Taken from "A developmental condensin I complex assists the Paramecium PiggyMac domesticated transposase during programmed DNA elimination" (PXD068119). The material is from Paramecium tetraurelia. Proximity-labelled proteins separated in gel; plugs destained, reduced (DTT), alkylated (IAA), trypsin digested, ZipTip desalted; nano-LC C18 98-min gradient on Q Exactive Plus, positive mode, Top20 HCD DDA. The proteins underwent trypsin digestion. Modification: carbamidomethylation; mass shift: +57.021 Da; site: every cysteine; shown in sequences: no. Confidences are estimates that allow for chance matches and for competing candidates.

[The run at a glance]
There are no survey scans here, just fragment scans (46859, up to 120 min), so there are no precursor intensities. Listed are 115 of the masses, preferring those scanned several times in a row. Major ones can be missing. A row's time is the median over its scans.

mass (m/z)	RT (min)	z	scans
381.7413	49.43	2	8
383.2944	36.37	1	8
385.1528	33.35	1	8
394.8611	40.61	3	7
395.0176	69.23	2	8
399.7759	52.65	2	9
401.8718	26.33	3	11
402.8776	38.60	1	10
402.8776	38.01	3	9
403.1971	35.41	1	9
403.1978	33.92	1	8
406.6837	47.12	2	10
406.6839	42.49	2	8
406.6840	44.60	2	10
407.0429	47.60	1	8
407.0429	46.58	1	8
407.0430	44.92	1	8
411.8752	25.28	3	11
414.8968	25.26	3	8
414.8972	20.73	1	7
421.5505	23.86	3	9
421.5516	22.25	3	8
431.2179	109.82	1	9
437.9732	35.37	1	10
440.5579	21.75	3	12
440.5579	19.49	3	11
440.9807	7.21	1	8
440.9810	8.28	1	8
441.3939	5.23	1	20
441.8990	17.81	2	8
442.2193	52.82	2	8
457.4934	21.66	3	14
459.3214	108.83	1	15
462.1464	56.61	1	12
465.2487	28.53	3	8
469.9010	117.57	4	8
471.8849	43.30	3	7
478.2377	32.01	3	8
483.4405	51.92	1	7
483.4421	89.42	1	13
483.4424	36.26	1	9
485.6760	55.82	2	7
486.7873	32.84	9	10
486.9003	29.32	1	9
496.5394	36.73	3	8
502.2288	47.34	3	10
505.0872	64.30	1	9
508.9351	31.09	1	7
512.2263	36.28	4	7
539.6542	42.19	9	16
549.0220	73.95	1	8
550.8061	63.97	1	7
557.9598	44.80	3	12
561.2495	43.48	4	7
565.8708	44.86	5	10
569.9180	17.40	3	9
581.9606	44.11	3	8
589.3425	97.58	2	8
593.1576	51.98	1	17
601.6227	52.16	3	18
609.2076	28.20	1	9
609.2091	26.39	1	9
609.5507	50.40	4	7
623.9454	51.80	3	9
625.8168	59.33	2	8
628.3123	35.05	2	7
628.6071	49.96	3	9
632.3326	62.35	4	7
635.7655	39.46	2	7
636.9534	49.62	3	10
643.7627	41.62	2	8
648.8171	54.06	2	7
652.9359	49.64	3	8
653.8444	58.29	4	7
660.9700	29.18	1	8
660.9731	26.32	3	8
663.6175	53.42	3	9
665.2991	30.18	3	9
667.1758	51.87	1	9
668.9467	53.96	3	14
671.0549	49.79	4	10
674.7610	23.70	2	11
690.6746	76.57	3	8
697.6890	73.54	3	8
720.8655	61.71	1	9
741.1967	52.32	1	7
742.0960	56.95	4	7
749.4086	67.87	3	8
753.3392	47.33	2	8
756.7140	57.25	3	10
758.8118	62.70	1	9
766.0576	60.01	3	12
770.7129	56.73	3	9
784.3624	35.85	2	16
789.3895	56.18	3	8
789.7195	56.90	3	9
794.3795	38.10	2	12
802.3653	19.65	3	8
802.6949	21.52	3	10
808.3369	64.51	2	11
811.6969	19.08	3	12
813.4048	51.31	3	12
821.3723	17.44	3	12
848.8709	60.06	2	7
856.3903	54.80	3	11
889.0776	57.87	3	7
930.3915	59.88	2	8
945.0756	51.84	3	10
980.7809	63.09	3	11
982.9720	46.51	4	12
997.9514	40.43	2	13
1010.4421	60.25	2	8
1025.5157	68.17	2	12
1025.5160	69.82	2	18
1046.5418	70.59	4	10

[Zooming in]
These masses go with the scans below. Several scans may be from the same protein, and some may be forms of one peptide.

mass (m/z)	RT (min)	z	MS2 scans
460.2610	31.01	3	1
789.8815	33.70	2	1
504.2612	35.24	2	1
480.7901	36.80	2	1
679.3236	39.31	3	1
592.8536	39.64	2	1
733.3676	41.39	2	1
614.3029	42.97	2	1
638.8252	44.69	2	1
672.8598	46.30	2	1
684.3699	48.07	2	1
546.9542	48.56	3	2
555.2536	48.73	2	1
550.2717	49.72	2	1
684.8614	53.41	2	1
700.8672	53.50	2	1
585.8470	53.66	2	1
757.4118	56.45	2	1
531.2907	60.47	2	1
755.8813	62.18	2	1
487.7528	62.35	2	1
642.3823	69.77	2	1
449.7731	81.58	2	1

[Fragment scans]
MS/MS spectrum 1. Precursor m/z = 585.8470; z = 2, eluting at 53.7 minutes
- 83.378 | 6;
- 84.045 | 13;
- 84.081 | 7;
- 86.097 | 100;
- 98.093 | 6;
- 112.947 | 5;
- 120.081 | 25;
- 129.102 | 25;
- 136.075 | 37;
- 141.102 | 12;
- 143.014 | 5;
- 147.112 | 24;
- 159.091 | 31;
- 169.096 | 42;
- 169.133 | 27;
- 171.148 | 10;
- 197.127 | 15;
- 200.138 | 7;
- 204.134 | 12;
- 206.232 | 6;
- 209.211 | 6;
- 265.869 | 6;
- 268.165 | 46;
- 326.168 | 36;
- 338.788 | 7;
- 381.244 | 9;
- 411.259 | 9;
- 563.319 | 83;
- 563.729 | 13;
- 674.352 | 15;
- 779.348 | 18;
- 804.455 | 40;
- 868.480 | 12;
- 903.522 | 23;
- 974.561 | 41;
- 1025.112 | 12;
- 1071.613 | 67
Ranking:
1. VPAVLQPYVGK 99%
Source protein: serine--tRNA ligase (GSPATT00006302001, A0C4T6)
Explained peaks: immonium Q-NH3 at 84.045, immonium K-NH3 at 84.081, immonium L/I at 86.097, y1-H2O+ at 129.102, immonium Y at 136.075, internal PA-CO at 141.102, y1+ at 147.112, internal PA at 169.096, a2+ at 169.133, b2+ at 197.127, y2+ at 204.134, b3+ at 268.165, y5+ at 563.319, y6-NH3+ at 674.352, y7+ at 804.455, b8+ at 868.480, y8+ at 903.522, y9+ at 974.561, y10+ at 1071.613

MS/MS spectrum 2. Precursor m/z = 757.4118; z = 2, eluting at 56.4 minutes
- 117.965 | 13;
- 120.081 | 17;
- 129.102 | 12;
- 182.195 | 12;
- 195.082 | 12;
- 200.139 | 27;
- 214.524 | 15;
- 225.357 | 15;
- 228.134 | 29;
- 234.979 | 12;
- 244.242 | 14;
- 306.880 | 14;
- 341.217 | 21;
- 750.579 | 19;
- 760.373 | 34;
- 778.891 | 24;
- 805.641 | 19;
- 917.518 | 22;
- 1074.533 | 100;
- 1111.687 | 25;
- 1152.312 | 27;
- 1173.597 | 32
Ranking:
1. NILVNSICPVAASR 90%
Source protein: Ketoreductase domain-containing protein (GSPATT00022802001, A0E2W3)
Explained peaks: a2+ at 200.139, b2+ at 228.134, b3+ at 341.217, y7+ at 760.373, y10+ at 1074.533, y11+ at 1173.597

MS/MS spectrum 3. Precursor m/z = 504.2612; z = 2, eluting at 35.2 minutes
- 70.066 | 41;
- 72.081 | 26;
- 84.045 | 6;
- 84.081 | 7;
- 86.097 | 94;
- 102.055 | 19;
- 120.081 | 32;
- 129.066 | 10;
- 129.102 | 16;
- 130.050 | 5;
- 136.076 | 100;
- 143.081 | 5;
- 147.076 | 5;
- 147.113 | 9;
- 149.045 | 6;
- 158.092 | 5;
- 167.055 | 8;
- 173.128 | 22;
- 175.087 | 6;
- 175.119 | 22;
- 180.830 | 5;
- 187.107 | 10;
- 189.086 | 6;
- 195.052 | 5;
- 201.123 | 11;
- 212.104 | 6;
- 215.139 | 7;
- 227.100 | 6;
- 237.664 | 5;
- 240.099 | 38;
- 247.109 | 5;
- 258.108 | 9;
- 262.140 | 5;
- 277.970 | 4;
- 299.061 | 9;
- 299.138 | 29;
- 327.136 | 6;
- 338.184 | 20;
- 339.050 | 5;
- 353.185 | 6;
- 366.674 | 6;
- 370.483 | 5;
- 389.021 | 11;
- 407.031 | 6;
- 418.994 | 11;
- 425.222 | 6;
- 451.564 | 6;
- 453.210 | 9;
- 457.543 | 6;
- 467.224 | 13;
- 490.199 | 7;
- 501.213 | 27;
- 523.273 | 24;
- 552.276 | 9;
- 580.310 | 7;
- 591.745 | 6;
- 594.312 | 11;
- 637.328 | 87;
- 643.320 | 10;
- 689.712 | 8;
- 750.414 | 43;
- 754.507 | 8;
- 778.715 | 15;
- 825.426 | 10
Ranking:
1. EQIGIEYR 99%
Source protein: Uncharacterized protein (GSPATT00005775001, A0BVG2)
Explained peaks: immonium E-H2O at 84.045, immonium L/I at 86.097, a1+ at 102.055, immonium Y at 136.076, y1-NH3+ at 158.092, y1+ at 175.119, b2-H2O+ at 240.099, b2+ at 258.108, y2+ at 338.184, b3-H2O+ at 353.185, y3+ at 467.224, y4+ at 580.310, y5+ at 637.328, y6+ at 750.414

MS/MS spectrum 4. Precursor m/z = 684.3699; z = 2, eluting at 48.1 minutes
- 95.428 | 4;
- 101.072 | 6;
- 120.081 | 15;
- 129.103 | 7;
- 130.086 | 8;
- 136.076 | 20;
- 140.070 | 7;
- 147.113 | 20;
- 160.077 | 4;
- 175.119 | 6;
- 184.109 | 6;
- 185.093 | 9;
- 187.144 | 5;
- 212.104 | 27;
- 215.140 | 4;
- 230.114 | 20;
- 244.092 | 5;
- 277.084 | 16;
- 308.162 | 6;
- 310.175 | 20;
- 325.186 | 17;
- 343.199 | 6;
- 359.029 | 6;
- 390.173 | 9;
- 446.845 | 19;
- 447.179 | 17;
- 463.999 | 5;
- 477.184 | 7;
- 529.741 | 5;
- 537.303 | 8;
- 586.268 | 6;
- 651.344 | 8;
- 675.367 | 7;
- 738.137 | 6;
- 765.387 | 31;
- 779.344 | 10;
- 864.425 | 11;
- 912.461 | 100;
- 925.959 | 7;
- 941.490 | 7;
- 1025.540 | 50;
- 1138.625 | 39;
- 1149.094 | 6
Ranking:
1. QTIIFNNGAVYK 99%
Source protein: Altered inheritance of mitochondria protein 24, mitochondrial (GSPATT00029329001, A0BJI4)
Explained peaks: a1+ at 101.072, immonium F at 120.081, y1-H2O+ at 129.103, y1-NH3+ at 130.086, immonium Y at 136.076, y1+ at 147.113, internal TI-CO at 187.144, b2-H2O+ at 212.104, internal TI at 215.140, b2+ at 230.114, y2+ at 310.175, b3-H2O+ at 325.186, b3+ at 343.199, y5+ at 537.303, y6+ at 651.344, prec-H2O++ at 675.367, y7+ at 765.387, y8+ at 912.461, b9-H2O+ at 941.490, y9+ at 1025.540, y10+ at 1138.625

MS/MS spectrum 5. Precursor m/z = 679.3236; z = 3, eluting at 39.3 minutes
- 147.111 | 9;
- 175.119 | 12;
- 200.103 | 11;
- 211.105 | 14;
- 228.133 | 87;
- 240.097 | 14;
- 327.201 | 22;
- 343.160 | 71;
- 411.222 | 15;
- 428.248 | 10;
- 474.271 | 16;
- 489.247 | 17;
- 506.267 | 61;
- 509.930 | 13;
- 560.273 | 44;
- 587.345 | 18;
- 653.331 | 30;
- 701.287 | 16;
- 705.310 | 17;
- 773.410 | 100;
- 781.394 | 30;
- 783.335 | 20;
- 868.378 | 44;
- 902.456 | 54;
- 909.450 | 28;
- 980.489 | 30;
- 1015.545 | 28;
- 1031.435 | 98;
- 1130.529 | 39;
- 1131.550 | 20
Ranking:
1. QNDTQNVQQAQQFPAYR 90%
Source protein: Altered inheritance of mitochondria protein 24, mitochondrial (GSPATT00029329001, A0BJI4)
Explained peaks: y1+ at 175.119, y4-NH3+ at 489.247, y4+ at 506.267, y5+ at 653.331, b6+ at 701.287, y6+ at 781.394, b7-NH3+ at 783.335, y7+ at 909.450, y8+ at 980.489

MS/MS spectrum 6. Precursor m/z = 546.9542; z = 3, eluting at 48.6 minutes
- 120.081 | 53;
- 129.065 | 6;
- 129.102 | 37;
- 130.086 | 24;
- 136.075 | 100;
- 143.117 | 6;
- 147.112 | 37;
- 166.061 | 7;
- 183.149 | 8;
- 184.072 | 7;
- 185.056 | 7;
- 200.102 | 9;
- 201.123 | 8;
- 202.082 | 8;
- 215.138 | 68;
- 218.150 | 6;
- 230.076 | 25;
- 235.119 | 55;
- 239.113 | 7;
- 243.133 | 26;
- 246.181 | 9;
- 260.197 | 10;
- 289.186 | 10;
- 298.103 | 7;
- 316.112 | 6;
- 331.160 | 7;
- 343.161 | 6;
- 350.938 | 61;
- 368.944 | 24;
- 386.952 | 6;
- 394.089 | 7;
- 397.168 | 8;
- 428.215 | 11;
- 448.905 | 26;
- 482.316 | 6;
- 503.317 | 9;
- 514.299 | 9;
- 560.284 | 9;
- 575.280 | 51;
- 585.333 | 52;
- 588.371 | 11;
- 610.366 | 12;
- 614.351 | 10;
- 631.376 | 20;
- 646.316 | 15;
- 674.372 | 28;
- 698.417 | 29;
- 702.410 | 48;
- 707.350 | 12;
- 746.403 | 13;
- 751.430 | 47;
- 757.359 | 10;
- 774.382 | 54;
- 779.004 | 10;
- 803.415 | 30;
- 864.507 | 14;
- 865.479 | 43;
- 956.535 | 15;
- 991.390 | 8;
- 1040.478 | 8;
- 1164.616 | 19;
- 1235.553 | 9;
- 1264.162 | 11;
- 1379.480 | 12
Ranking:
1. KSDPFAQYAQTIAAK 99%
Source protein: KOW domain-containing protein (GSPATT00017281001, A0DIQ7)
Explained peaks: immonium F at 120.081, y1-H2O+ at 129.102, y1-NH3+ at 130.086, immonium Y at 136.075, y1+ at 147.112, y2-NH3+ at 201.123, y2+ at 218.150, y3+ at 289.186, b3+ at 331.160, b4+ at 428.215, y5+ at 503.317, b5+ at 575.280, y6-NH3+ at 614.351, y6+ at 631.376, b6+ at 646.316, y7+ at 702.410, b7-NH3+ at 757.359, b7+ at 774.382, y8+ at 865.479

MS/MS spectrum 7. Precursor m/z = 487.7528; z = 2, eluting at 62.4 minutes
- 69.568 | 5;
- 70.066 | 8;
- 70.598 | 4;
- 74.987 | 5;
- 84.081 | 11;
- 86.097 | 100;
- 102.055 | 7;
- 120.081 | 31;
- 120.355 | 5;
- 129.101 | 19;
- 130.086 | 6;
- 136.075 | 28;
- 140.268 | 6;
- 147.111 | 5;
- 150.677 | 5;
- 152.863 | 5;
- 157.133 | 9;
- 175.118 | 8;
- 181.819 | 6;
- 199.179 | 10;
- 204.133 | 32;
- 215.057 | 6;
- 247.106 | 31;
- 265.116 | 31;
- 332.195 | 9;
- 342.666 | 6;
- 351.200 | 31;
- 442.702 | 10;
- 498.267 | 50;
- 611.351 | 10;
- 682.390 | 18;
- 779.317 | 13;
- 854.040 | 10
Ranking:
1. EYALFFGK 99%
Source protein: Ketoreductase domain-containing protein (GSPATT00022802001, A0E2W3)
Explained peaks: immonium K-NH3 at 84.081, immonium L/I at 86.097, a1+ at 102.055, immonium F at 120.081, y1-H2O+ at 129.101, y1-NH3+ at 130.086, immonium Y at 136.075, y1+ at 147.111, y2+ at 204.133, a2+ at 265.116, internal ALF at 332.195, y3+ at 351.200, y4+ at 498.267, y5+ at 611.351, y6+ at 682.390

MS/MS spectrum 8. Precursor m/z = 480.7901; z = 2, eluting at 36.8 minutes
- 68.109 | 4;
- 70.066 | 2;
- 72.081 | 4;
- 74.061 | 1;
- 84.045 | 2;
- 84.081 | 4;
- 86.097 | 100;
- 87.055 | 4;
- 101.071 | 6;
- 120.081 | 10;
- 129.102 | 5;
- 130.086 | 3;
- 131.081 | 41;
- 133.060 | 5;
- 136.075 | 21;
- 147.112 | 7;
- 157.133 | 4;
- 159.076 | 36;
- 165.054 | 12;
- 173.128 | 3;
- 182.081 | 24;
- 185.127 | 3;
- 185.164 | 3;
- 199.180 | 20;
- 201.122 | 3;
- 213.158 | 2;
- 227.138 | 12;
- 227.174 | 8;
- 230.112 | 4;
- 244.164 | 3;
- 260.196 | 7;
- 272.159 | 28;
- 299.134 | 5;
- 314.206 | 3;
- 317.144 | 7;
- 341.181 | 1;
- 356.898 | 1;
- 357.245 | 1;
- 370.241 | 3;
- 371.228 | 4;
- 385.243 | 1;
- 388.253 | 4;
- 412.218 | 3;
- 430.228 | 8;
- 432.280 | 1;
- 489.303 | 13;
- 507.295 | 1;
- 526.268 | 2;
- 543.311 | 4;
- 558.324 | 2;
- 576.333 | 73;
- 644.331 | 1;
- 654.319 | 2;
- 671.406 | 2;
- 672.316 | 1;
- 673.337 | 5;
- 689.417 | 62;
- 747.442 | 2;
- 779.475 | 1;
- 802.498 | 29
Ranking:
1. SALLSTQLK 99%
Source protein: KOW domain-containing protein (GSPATT00017281001, A0DIQ7)
Explained peaks: immonium T at 74.061, immonium Q-NH3 at 84.045, immonium K-NH3 at 84.081, immonium L/I at 86.097, immonium Q at 101.071, y1-H2O+ at 129.102, y1-NH3+ at 130.086, a2+ at 131.081, y1+ at 147.112, internal AL-CO at 157.133, b2+ at 159.076, internal LS-CO at 173.128, internal AL at 185.127, internal LL-CO at 199.180, internal LS at 201.122, internal LL at 227.174, internal TQ at 230.112, a3+ at 244.164, y2+ at 260.196, b3+ at 272.159, internal STQ-H2O at 299.134, internal LLS at 314.206, internal STQ at 317.144, y3-H2O+ at 370.241, y3-NH3+ at 371.228, b4+ at 385.243, y3+ at 388.253, internal LSTQ at 430.228, y4+ at 489.303, y5-H2O+ at 558.324, y5+ at 576.333, y6-H2O+ at 671.406, y6+ at 689.417, y7+ at 802.498

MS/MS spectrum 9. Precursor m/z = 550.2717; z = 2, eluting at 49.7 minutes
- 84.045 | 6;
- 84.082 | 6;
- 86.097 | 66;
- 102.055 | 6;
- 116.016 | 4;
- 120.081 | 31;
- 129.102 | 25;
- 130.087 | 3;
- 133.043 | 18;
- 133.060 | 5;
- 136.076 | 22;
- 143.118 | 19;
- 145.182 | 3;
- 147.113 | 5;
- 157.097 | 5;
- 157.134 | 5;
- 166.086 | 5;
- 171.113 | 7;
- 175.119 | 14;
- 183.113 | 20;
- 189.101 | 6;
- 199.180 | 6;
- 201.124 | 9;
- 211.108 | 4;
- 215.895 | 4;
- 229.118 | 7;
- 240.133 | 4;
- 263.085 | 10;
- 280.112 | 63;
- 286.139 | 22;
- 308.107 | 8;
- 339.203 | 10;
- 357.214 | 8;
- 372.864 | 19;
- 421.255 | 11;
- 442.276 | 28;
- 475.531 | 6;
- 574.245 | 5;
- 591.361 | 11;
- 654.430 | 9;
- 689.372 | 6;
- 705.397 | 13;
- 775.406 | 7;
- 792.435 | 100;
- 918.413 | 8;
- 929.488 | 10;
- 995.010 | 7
Ranking:
1. CFSNGLFVR 85%
Source protein: Uncharacterized protein (GSPATT00005775001, A0BVG2)
Explained peaks: immonium L/I at 86.097, immonium F at 120.081, a1+ at 133.043, y1+ at 175.119, a2+ at 280.112, b2+ at 308.107, y3+ at 421.255, y5+ at 591.361, y6+ at 705.397, y7-NH3+ at 775.406, y7+ at 792.435
Probably mixed in: AVDCLVPIGR, 2+, precursor 550.30. Ions: b2+ at 171.113, b3+ at 286.139, y4+ at 442.276, y6+ at 654.430, y8+ at 929.488

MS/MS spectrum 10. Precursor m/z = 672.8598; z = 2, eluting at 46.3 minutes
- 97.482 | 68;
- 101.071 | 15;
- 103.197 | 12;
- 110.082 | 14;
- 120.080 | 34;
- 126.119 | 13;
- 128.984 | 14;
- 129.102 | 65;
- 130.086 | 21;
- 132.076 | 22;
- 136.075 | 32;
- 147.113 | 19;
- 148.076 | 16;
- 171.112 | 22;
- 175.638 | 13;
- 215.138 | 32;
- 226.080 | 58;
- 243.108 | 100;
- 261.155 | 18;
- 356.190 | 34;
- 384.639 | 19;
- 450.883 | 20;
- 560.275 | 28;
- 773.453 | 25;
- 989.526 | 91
Ranking:
1. NQLTDGSLAALNK 90%
Source protein: Uncharacterized protein (GSPATT00033178001, A0BXQ8)
Explained peaks: immonium Q at 101.071, y1-H2O+ at 129.102, y1-NH3+ at 130.086, y1+ at 147.113, internal LT at 215.138, b2-NH3+ at 226.080, b2+ at 243.108, y2+ at 261.155, b3+ at 356.190, y8+ at 773.453, y10+ at 989.526

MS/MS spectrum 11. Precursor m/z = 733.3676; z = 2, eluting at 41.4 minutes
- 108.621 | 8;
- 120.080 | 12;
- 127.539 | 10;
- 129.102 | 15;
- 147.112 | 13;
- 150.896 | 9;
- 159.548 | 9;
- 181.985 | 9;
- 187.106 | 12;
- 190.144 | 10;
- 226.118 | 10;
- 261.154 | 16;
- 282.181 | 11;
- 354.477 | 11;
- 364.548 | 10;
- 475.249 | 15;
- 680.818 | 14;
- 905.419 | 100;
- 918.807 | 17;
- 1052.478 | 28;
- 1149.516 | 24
Ranking:
1. VSLNFSQSQVDNK 90%
Source protein: Uncharacterized protein (GSPATT00033178001, A0BXQ8)
Explained peaks: immonium F at 120.080, y1-H2O+ at 129.102, y1+ at 147.112, b2+ at 187.106, y2+ at 261.154, b3-H2O+ at 282.181, y4+ at 475.249, y8+ at 905.419, y10-NH3+ at 1149.516

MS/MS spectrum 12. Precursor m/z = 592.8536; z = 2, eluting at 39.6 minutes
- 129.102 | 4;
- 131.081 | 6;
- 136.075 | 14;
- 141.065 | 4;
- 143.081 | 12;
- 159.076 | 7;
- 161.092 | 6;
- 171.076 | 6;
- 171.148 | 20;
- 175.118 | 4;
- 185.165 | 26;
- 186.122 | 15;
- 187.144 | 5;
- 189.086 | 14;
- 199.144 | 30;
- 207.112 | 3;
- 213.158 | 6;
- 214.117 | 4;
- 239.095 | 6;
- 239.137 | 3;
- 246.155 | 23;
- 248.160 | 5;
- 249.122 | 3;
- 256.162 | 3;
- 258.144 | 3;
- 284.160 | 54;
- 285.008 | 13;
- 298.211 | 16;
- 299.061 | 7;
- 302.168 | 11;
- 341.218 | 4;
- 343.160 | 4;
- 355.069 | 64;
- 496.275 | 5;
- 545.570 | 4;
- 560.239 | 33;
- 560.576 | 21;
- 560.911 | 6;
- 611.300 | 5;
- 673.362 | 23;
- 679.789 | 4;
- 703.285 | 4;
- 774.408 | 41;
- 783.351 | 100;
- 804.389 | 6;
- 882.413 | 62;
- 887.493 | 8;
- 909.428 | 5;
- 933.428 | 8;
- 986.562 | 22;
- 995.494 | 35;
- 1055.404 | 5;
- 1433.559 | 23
Ranking:
1. VVVITGAGNGLGK 90%
Source protein: Ketoreductase domain-containing protein (GSPATT00022802001, A0E2W3)
Explained peaks: y1-H2O+ at 129.102, a2+ at 171.148, y2-H2O+ at 186.122, b2+ at 199.144, b3+ at 298.211, y8+ at 673.362, y9+ at 774.408, y10+ at 887.493, y11+ at 986.562

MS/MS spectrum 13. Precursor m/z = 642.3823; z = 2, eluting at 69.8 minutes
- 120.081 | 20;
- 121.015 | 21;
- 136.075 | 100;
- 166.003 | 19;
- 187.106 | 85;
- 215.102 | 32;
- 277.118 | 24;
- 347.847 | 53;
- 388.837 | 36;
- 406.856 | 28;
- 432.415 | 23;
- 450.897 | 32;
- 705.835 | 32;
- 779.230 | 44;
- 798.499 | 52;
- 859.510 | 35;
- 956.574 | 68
Ranking:
1. DVISAPLISQIK 90%
Source protein: PCI domain-containing protein (GSPATT00005676001, A0BV63)
Explained peaks: a2+ at 187.106, b2+ at 215.102, y7+ at 798.499, y9+ at 956.574

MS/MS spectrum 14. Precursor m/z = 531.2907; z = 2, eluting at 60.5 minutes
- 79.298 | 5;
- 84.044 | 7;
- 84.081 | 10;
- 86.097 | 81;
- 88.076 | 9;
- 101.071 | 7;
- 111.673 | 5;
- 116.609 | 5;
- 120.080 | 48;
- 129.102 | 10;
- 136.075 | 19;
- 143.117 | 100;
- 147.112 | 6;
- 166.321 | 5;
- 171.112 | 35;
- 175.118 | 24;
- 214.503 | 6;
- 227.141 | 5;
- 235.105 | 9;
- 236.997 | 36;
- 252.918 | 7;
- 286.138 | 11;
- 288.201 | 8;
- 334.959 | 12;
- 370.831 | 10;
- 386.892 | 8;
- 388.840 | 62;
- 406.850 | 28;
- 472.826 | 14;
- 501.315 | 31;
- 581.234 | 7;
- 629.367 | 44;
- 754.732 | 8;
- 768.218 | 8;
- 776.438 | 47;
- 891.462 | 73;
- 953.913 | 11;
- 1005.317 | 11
Ranking:
1. GLDFQNVLR 99%
Source protein: a variant or close relative of Ribosomal protein L23/L25 N-terminal domain-containing protein (GSPATT00024762001, A0E9R4)
Explained peaks: immonium Q-NH3 at 84.044, immonium L/I at 86.097, immonium Q at 101.071, immonium F at 120.080, a2+ at 143.117, b2+ at 171.112, y1+ at 175.118, b3+ at 286.138, y2+ at 288.201, y4+ at 501.315, y5+ at 629.367, y6+ at 776.438, y7+ at 891.462

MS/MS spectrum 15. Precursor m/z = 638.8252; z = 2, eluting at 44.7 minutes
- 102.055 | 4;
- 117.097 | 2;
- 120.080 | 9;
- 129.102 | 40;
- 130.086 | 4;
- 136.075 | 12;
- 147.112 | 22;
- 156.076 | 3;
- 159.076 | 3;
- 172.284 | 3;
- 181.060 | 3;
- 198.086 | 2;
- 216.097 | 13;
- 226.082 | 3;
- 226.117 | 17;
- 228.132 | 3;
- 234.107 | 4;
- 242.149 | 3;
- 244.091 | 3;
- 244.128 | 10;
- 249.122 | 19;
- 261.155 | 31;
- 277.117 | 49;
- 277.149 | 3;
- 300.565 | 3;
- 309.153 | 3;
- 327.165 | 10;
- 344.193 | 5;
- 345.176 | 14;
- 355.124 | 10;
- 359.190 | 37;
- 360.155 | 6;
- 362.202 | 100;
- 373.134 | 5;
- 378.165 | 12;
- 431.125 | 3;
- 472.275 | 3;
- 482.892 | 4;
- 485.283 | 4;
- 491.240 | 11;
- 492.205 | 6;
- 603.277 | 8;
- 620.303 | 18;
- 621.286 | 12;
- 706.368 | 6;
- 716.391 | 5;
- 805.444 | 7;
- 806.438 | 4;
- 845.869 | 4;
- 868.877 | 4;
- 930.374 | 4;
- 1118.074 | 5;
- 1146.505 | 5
Ranking:
1. ENEVVYAIPDK 95%
Source protein: Arp2/3 complex 34 kDa subunit (GSPATT00036949001, A0CBJ9)
Explained peaks: a1+ at 102.055, y1-H2O+ at 129.102, y1-NH3+ at 130.086, immonium Y at 136.075, y1+ at 147.112, a2+ at 216.097, b2-H2O+ at 226.082, b2+ at 244.091, y2-H2O+ at 244.128, y6-NH3++ at 345.176, b3-H2O+ at 355.124, y3+ at 359.190, b3+ at 373.134, y4+ at 472.275, y6+ at 706.368, y7+ at 805.444

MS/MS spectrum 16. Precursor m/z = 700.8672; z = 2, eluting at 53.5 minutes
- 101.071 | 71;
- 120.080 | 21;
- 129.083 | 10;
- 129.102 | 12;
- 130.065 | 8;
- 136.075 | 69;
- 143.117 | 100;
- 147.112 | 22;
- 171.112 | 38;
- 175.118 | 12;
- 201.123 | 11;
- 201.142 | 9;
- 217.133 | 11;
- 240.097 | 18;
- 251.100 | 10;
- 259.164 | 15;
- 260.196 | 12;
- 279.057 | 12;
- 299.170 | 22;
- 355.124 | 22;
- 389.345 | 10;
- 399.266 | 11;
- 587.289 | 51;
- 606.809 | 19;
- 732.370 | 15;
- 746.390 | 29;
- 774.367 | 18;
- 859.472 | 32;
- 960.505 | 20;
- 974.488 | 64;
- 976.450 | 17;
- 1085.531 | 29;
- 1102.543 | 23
Ranking:
1. AVQQDIEDEIIK 99%
Source protein: Uncharacterized protein (GSPATT00017596001, A0DJN5)
Explained peaks: immonium Q at 101.071, y1-H2O+ at 129.102, a2+ at 143.117, y1+ at 147.112, b2+ at 171.112, y2+ at 260.196, b3+ at 299.170, y10-H2O++ at 606.809, y6+ at 746.390, y7+ at 859.472, y9-NH3+ at 1085.531

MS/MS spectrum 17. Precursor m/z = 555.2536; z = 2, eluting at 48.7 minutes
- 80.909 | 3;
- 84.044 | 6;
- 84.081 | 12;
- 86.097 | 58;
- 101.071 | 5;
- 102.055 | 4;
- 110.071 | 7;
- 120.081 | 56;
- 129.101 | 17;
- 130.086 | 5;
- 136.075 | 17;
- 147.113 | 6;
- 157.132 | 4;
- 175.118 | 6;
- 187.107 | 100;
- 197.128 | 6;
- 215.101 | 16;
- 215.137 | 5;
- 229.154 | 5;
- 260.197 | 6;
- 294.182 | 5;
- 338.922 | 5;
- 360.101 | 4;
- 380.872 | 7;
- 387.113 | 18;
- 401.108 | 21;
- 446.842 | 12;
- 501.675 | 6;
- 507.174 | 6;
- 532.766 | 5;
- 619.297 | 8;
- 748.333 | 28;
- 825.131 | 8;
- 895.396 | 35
Ranking:
1. DVFEDDELK 99%
Source protein: Importin N-terminal domain-containing protein (GSPATT00015406001, A0DBW2)
Explained peaks: immonium E-H2O at 84.044, immonium K-NH3 at 84.081, immonium L/I at 86.097, immonium E at 102.055, immonium F at 120.081, y1-H2O+ at 129.101, y1-NH3+ at 130.086, y1+ at 147.113, a2+ at 187.107, b2+ at 215.101, y2+ at 260.197, internal EDD at 360.101, internal FEDD at 507.174, y5+ at 619.297, y6+ at 748.333, y7+ at 895.396

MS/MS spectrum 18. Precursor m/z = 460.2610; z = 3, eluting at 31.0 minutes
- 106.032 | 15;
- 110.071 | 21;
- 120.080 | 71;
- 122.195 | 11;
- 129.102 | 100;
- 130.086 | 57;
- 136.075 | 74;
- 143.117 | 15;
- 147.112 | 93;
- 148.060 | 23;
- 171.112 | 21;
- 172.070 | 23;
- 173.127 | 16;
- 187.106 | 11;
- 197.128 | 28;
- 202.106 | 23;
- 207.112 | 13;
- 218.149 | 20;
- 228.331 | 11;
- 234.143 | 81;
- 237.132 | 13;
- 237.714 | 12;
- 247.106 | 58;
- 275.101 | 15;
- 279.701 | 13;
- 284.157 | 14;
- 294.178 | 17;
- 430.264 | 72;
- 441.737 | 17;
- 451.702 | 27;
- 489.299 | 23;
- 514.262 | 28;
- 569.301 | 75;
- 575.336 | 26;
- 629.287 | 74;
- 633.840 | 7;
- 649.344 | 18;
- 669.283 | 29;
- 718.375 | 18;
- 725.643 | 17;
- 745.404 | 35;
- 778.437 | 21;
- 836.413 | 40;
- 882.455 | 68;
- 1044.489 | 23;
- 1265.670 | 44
Ranking:
1. IGNLVHESVPVSK 95%
Source protein: serine--tRNA ligase (GSPATT00006302001, A0C4T6)
Explained peaks: immonium H at 110.071, y1-H2O+ at 129.102, y1-NH3+ at 130.086, a2+ at 143.117, y1+ at 147.112, b2+ at 171.112, y2+ at 234.143, internal SVP at 284.157, y4+ at 430.264, y8++ at 441.737, y7+ at 745.404, y8+ at 882.455, y12+ at 1265.670

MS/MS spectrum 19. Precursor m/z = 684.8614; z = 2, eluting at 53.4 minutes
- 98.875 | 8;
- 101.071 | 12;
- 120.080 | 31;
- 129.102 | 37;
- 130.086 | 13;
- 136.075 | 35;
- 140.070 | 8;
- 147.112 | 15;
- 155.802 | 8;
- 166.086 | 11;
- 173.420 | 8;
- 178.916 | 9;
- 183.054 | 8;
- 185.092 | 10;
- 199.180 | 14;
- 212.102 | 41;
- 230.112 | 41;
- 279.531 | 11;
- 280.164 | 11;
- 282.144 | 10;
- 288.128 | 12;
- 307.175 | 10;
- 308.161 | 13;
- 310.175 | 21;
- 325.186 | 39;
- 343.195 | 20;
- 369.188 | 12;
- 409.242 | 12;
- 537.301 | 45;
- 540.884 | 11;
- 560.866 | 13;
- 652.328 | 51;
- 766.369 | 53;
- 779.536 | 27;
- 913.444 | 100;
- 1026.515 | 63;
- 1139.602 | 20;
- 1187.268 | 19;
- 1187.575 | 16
Against scan 4, the neutral mass is about 0.98 Da heavier. Shared peaks include that scan's b2+, b3+, y1+, y2+ and y5+. Shifted by that mass: that scan's y6+ to 652.328, y7+ to 766.369, y8+ to 913.444, y9+ to 1026.515, y10+ to 1139.602.
Ranking:
1. QTIIFNN[Deamidated]GAVYK 99%
Source protein: Altered inheritance of mitochondria protein 24, mitochondrial (GSPATT00029329001, A0BJI4)
Explained peaks: a1+ at 101.071, immonium F at 120.080, y1-H2O+ at 129.102, y1-NH3+ at 130.086, immonium Y at 136.075, y1+ at 147.112, b2-H2O+ at 212.102, b2+ at 230.112, y2+ at 310.175, b3-H2O+ at 325.186, b3+ at 343.195, y3+ at 409.242, y5+ at 537.301, y6+ at 652.328, y7+ at 766.369, y8+ at 913.444, y9+ at 1026.515, y10+ at 1139.602

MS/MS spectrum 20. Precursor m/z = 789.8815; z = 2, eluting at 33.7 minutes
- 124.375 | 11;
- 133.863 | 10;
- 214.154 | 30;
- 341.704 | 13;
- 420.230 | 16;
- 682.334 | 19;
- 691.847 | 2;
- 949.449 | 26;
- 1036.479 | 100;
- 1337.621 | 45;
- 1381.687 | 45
Ranking:
1. QISDVSACNLQTSR 60%
Source protein: Chromosome undetermined scaffold_141, whole genome shotgun sequence (mag7, Q3SDA5), if the peptide is right
Explained peaks: a2+ at 214.154, y8+ at 949.449, y9+ at 1036.479, y12+ at 1337.621

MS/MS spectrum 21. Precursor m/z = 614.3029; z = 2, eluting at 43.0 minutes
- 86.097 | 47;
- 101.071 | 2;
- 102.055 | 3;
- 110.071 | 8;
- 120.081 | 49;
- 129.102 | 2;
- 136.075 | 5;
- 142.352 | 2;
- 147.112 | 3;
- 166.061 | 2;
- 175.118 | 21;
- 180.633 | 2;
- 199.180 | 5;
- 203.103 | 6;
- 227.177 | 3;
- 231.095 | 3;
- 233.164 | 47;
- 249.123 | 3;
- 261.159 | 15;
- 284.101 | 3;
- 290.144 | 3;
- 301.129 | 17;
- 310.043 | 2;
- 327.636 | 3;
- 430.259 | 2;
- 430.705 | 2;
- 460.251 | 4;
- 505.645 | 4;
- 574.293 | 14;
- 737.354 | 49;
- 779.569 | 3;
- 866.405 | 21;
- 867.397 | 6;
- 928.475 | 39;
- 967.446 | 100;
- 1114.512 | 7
Ranking:
1. LFTEYNAVDR 99%
Source protein: Importin N-terminal domain-containing protein (GSPATT00015406001, A0DBW2)
Explained peaks: immonium L/I at 86.097, immonium E at 102.055, immonium F at 120.081, immonium Y at 136.075, y1+ at 175.118, internal TE-CO at 203.103, internal TE at 231.095, a2+ at 233.164, internal FT at 249.123, b2+ at 261.159, y2+ at 290.144, y4+ at 460.251, y5+ at 574.293, y6+ at 737.354, y7+ at 866.405, y8+ at 967.446, y9+ at 1114.512

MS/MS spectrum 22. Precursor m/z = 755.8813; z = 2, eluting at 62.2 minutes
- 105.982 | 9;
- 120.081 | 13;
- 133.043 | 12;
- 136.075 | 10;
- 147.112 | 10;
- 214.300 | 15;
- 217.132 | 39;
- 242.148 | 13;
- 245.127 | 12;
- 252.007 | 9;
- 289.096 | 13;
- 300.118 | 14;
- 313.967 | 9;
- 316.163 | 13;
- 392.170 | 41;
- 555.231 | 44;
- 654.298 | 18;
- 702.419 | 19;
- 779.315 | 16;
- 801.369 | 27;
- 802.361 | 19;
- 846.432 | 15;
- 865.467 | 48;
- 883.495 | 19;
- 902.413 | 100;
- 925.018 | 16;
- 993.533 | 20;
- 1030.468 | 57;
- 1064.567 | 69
Against scan 6, this peptide measures about 128.09 Da lighter. The peaks in common include scan 6's y1+, y7+ and y8+. Shifted by that mass: scan 6's b4+ to 300.118 (b3+ here).
Ranking:
1. SDPFAQYAQTIAAK 90%
Source protein: KOW domain-containing protein (GSPATT00017281001, A0DIQ7)
Explained peaks: immonium F at 120.081, immonium Y at 136.075, y1+ at 147.112, b3+ at 300.118, internal PFA at 316.163, y7+ at 702.419, y8+ at 865.467, y9+ at 993.533, y10+ at 1064.567

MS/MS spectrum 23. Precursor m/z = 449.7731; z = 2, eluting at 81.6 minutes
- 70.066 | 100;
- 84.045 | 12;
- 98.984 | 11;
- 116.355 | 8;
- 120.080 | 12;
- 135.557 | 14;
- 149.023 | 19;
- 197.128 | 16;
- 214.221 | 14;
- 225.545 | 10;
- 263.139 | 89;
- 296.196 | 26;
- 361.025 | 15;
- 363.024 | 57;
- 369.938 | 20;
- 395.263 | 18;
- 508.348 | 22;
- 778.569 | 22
Ranking:
1. VPVVLQPF 99%
Source protein: a variant or close relative of serine--tRNA ligase (GSPATT00006302001, A0C4T6)
Explained peaks: immonium P at 70.066, immonium Q-NH3 at 84.045, immonium F at 120.080, b2+ at 197.128, y2+ at 263.139, b3+ at 296.196, b4+ at 395.263, b5+ at 508.348

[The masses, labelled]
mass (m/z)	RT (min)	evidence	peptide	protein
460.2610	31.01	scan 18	IGNLVHESVPVSK	serine--tRNA ligase (A0C4T6)
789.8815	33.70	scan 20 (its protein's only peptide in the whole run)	QISDVSACNLQTSR (uncertain)	mag7, if the peptide is right (rests on one peptide)
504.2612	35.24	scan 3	EQIGIEYR	Uncharacterized protein (A0BVG2)
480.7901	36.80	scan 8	SALLSTQLK	KOW domain-containing protein (A0DIQ7)
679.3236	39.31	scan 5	QNDTQNVQQAQQFPAYR	Altered inheritance of mitochondria protein 24, mitochondrial (A0BJI4)
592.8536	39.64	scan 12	VVVITGAGNGLGK	Ketoreductase domain-containing protein (A0E2W3)
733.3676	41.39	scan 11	VSLNFSQSQVDNK	Uncharacterized protein (A0BXQ8)
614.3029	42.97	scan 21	LFTEYNAVDR	Importin N-terminal domain-containing protein (A0DBW2)
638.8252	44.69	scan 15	ENEVVYAIPDK	Arp2/3 complex 34 kDa subunit (A0CBJ9)
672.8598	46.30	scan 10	NQLTDGSLAALNK	Uncharacterized protein (A0BXQ8)
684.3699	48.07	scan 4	QTIIFNNGAVYK	Altered inheritance of mitochondria protein 24, mitochondrial (A0BJI4)
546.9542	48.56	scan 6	KSDPFAQYAQTIAAK	KOW domain-containing protein (A0DIQ7)
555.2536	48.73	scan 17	DVFEDDELK	Importin N-terminal domain-containing protein (A0DBW2)
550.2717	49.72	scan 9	CFSNGLFVR	Uncharacterized protein (A0BVG2)
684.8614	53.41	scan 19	QTIIFNN[Deamidated]GAVYK	Altered inheritance of mitochondria protein 24, mitochondrial (A0BJI4)
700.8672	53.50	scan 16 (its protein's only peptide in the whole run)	AVQQDIEDEIIK	Uncharacterized protein (A0DJN5) (rests on one peptide)
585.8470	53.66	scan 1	VPAVLQPYVGK	serine--tRNA ligase (A0C4T6)
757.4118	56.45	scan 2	NILVNSICPVAASR	Ketoreductase domain-containing protein (A0E2W3)
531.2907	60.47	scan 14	GLDFQNVLR	a variant or close relative of Ribosomal protein L23/L25 N-terminal domain-containing protein (A0E9R4)
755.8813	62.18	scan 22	SDPFAQYAQTIAAK	KOW domain-containing protein (A0DIQ7)
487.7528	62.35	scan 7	EYALFFGK	Ketoreductase domain-containing protein (A0E2W3)
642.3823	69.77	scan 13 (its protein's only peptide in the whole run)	DVISAPLISQIK	PCI domain-containing protein (A0BV63) (rests on one peptide)
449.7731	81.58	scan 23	VPVVLQPF	a variant or close relative of serine--tRNA ligase (A0C4T6)

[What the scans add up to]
- Scans 1, 18 and 23: 3 peptides of serine--tRNA ligase (GSPATT00006302001, A0C4T6) or of its close relatives.
- Scans 2, 7 and 12: 3 peptides of Ketoreductase domain-containing protein (GSPATT00022802001, A0E2W3). These scans cover residues 10-30 and 185-198 of its 444 residues.
- Scans 3 and 9: 2 peptides of Uncharacterized protein (GSPATT00005775001, A0BVG2). These scans cover residues 118-125 and 153-161 of its 390 residues.
- Scans 4, 5 and 19: 2 peptides of Altered inheritance of mitochondria protein 24, mitochondrial (GSPATT00029329001, A0BJI4). These scans cover residues 8-24 and 199-210 of its 373 residues.
- Scans 6, 8 and 22: 3 peptides of KOW domain-containing protein (GSPATT00017281001, A0DIQ7). These scans cover residues 260-274 and 301-309 of its 330 residues.
- Scans 10 and 11: 2 peptides of Uncharacterized protein (GSPATT00033178001, A0BXQ8). These scans cover residues 411-423 and 484-496 of its 592 residues.
- Scans 17 and 21: 2 peptides of Importin N-terminal domain-containing protein (GSPATT00015406001, A0DBW2). These scans cover residues 645-654 and 751-759 of its 1206 residues.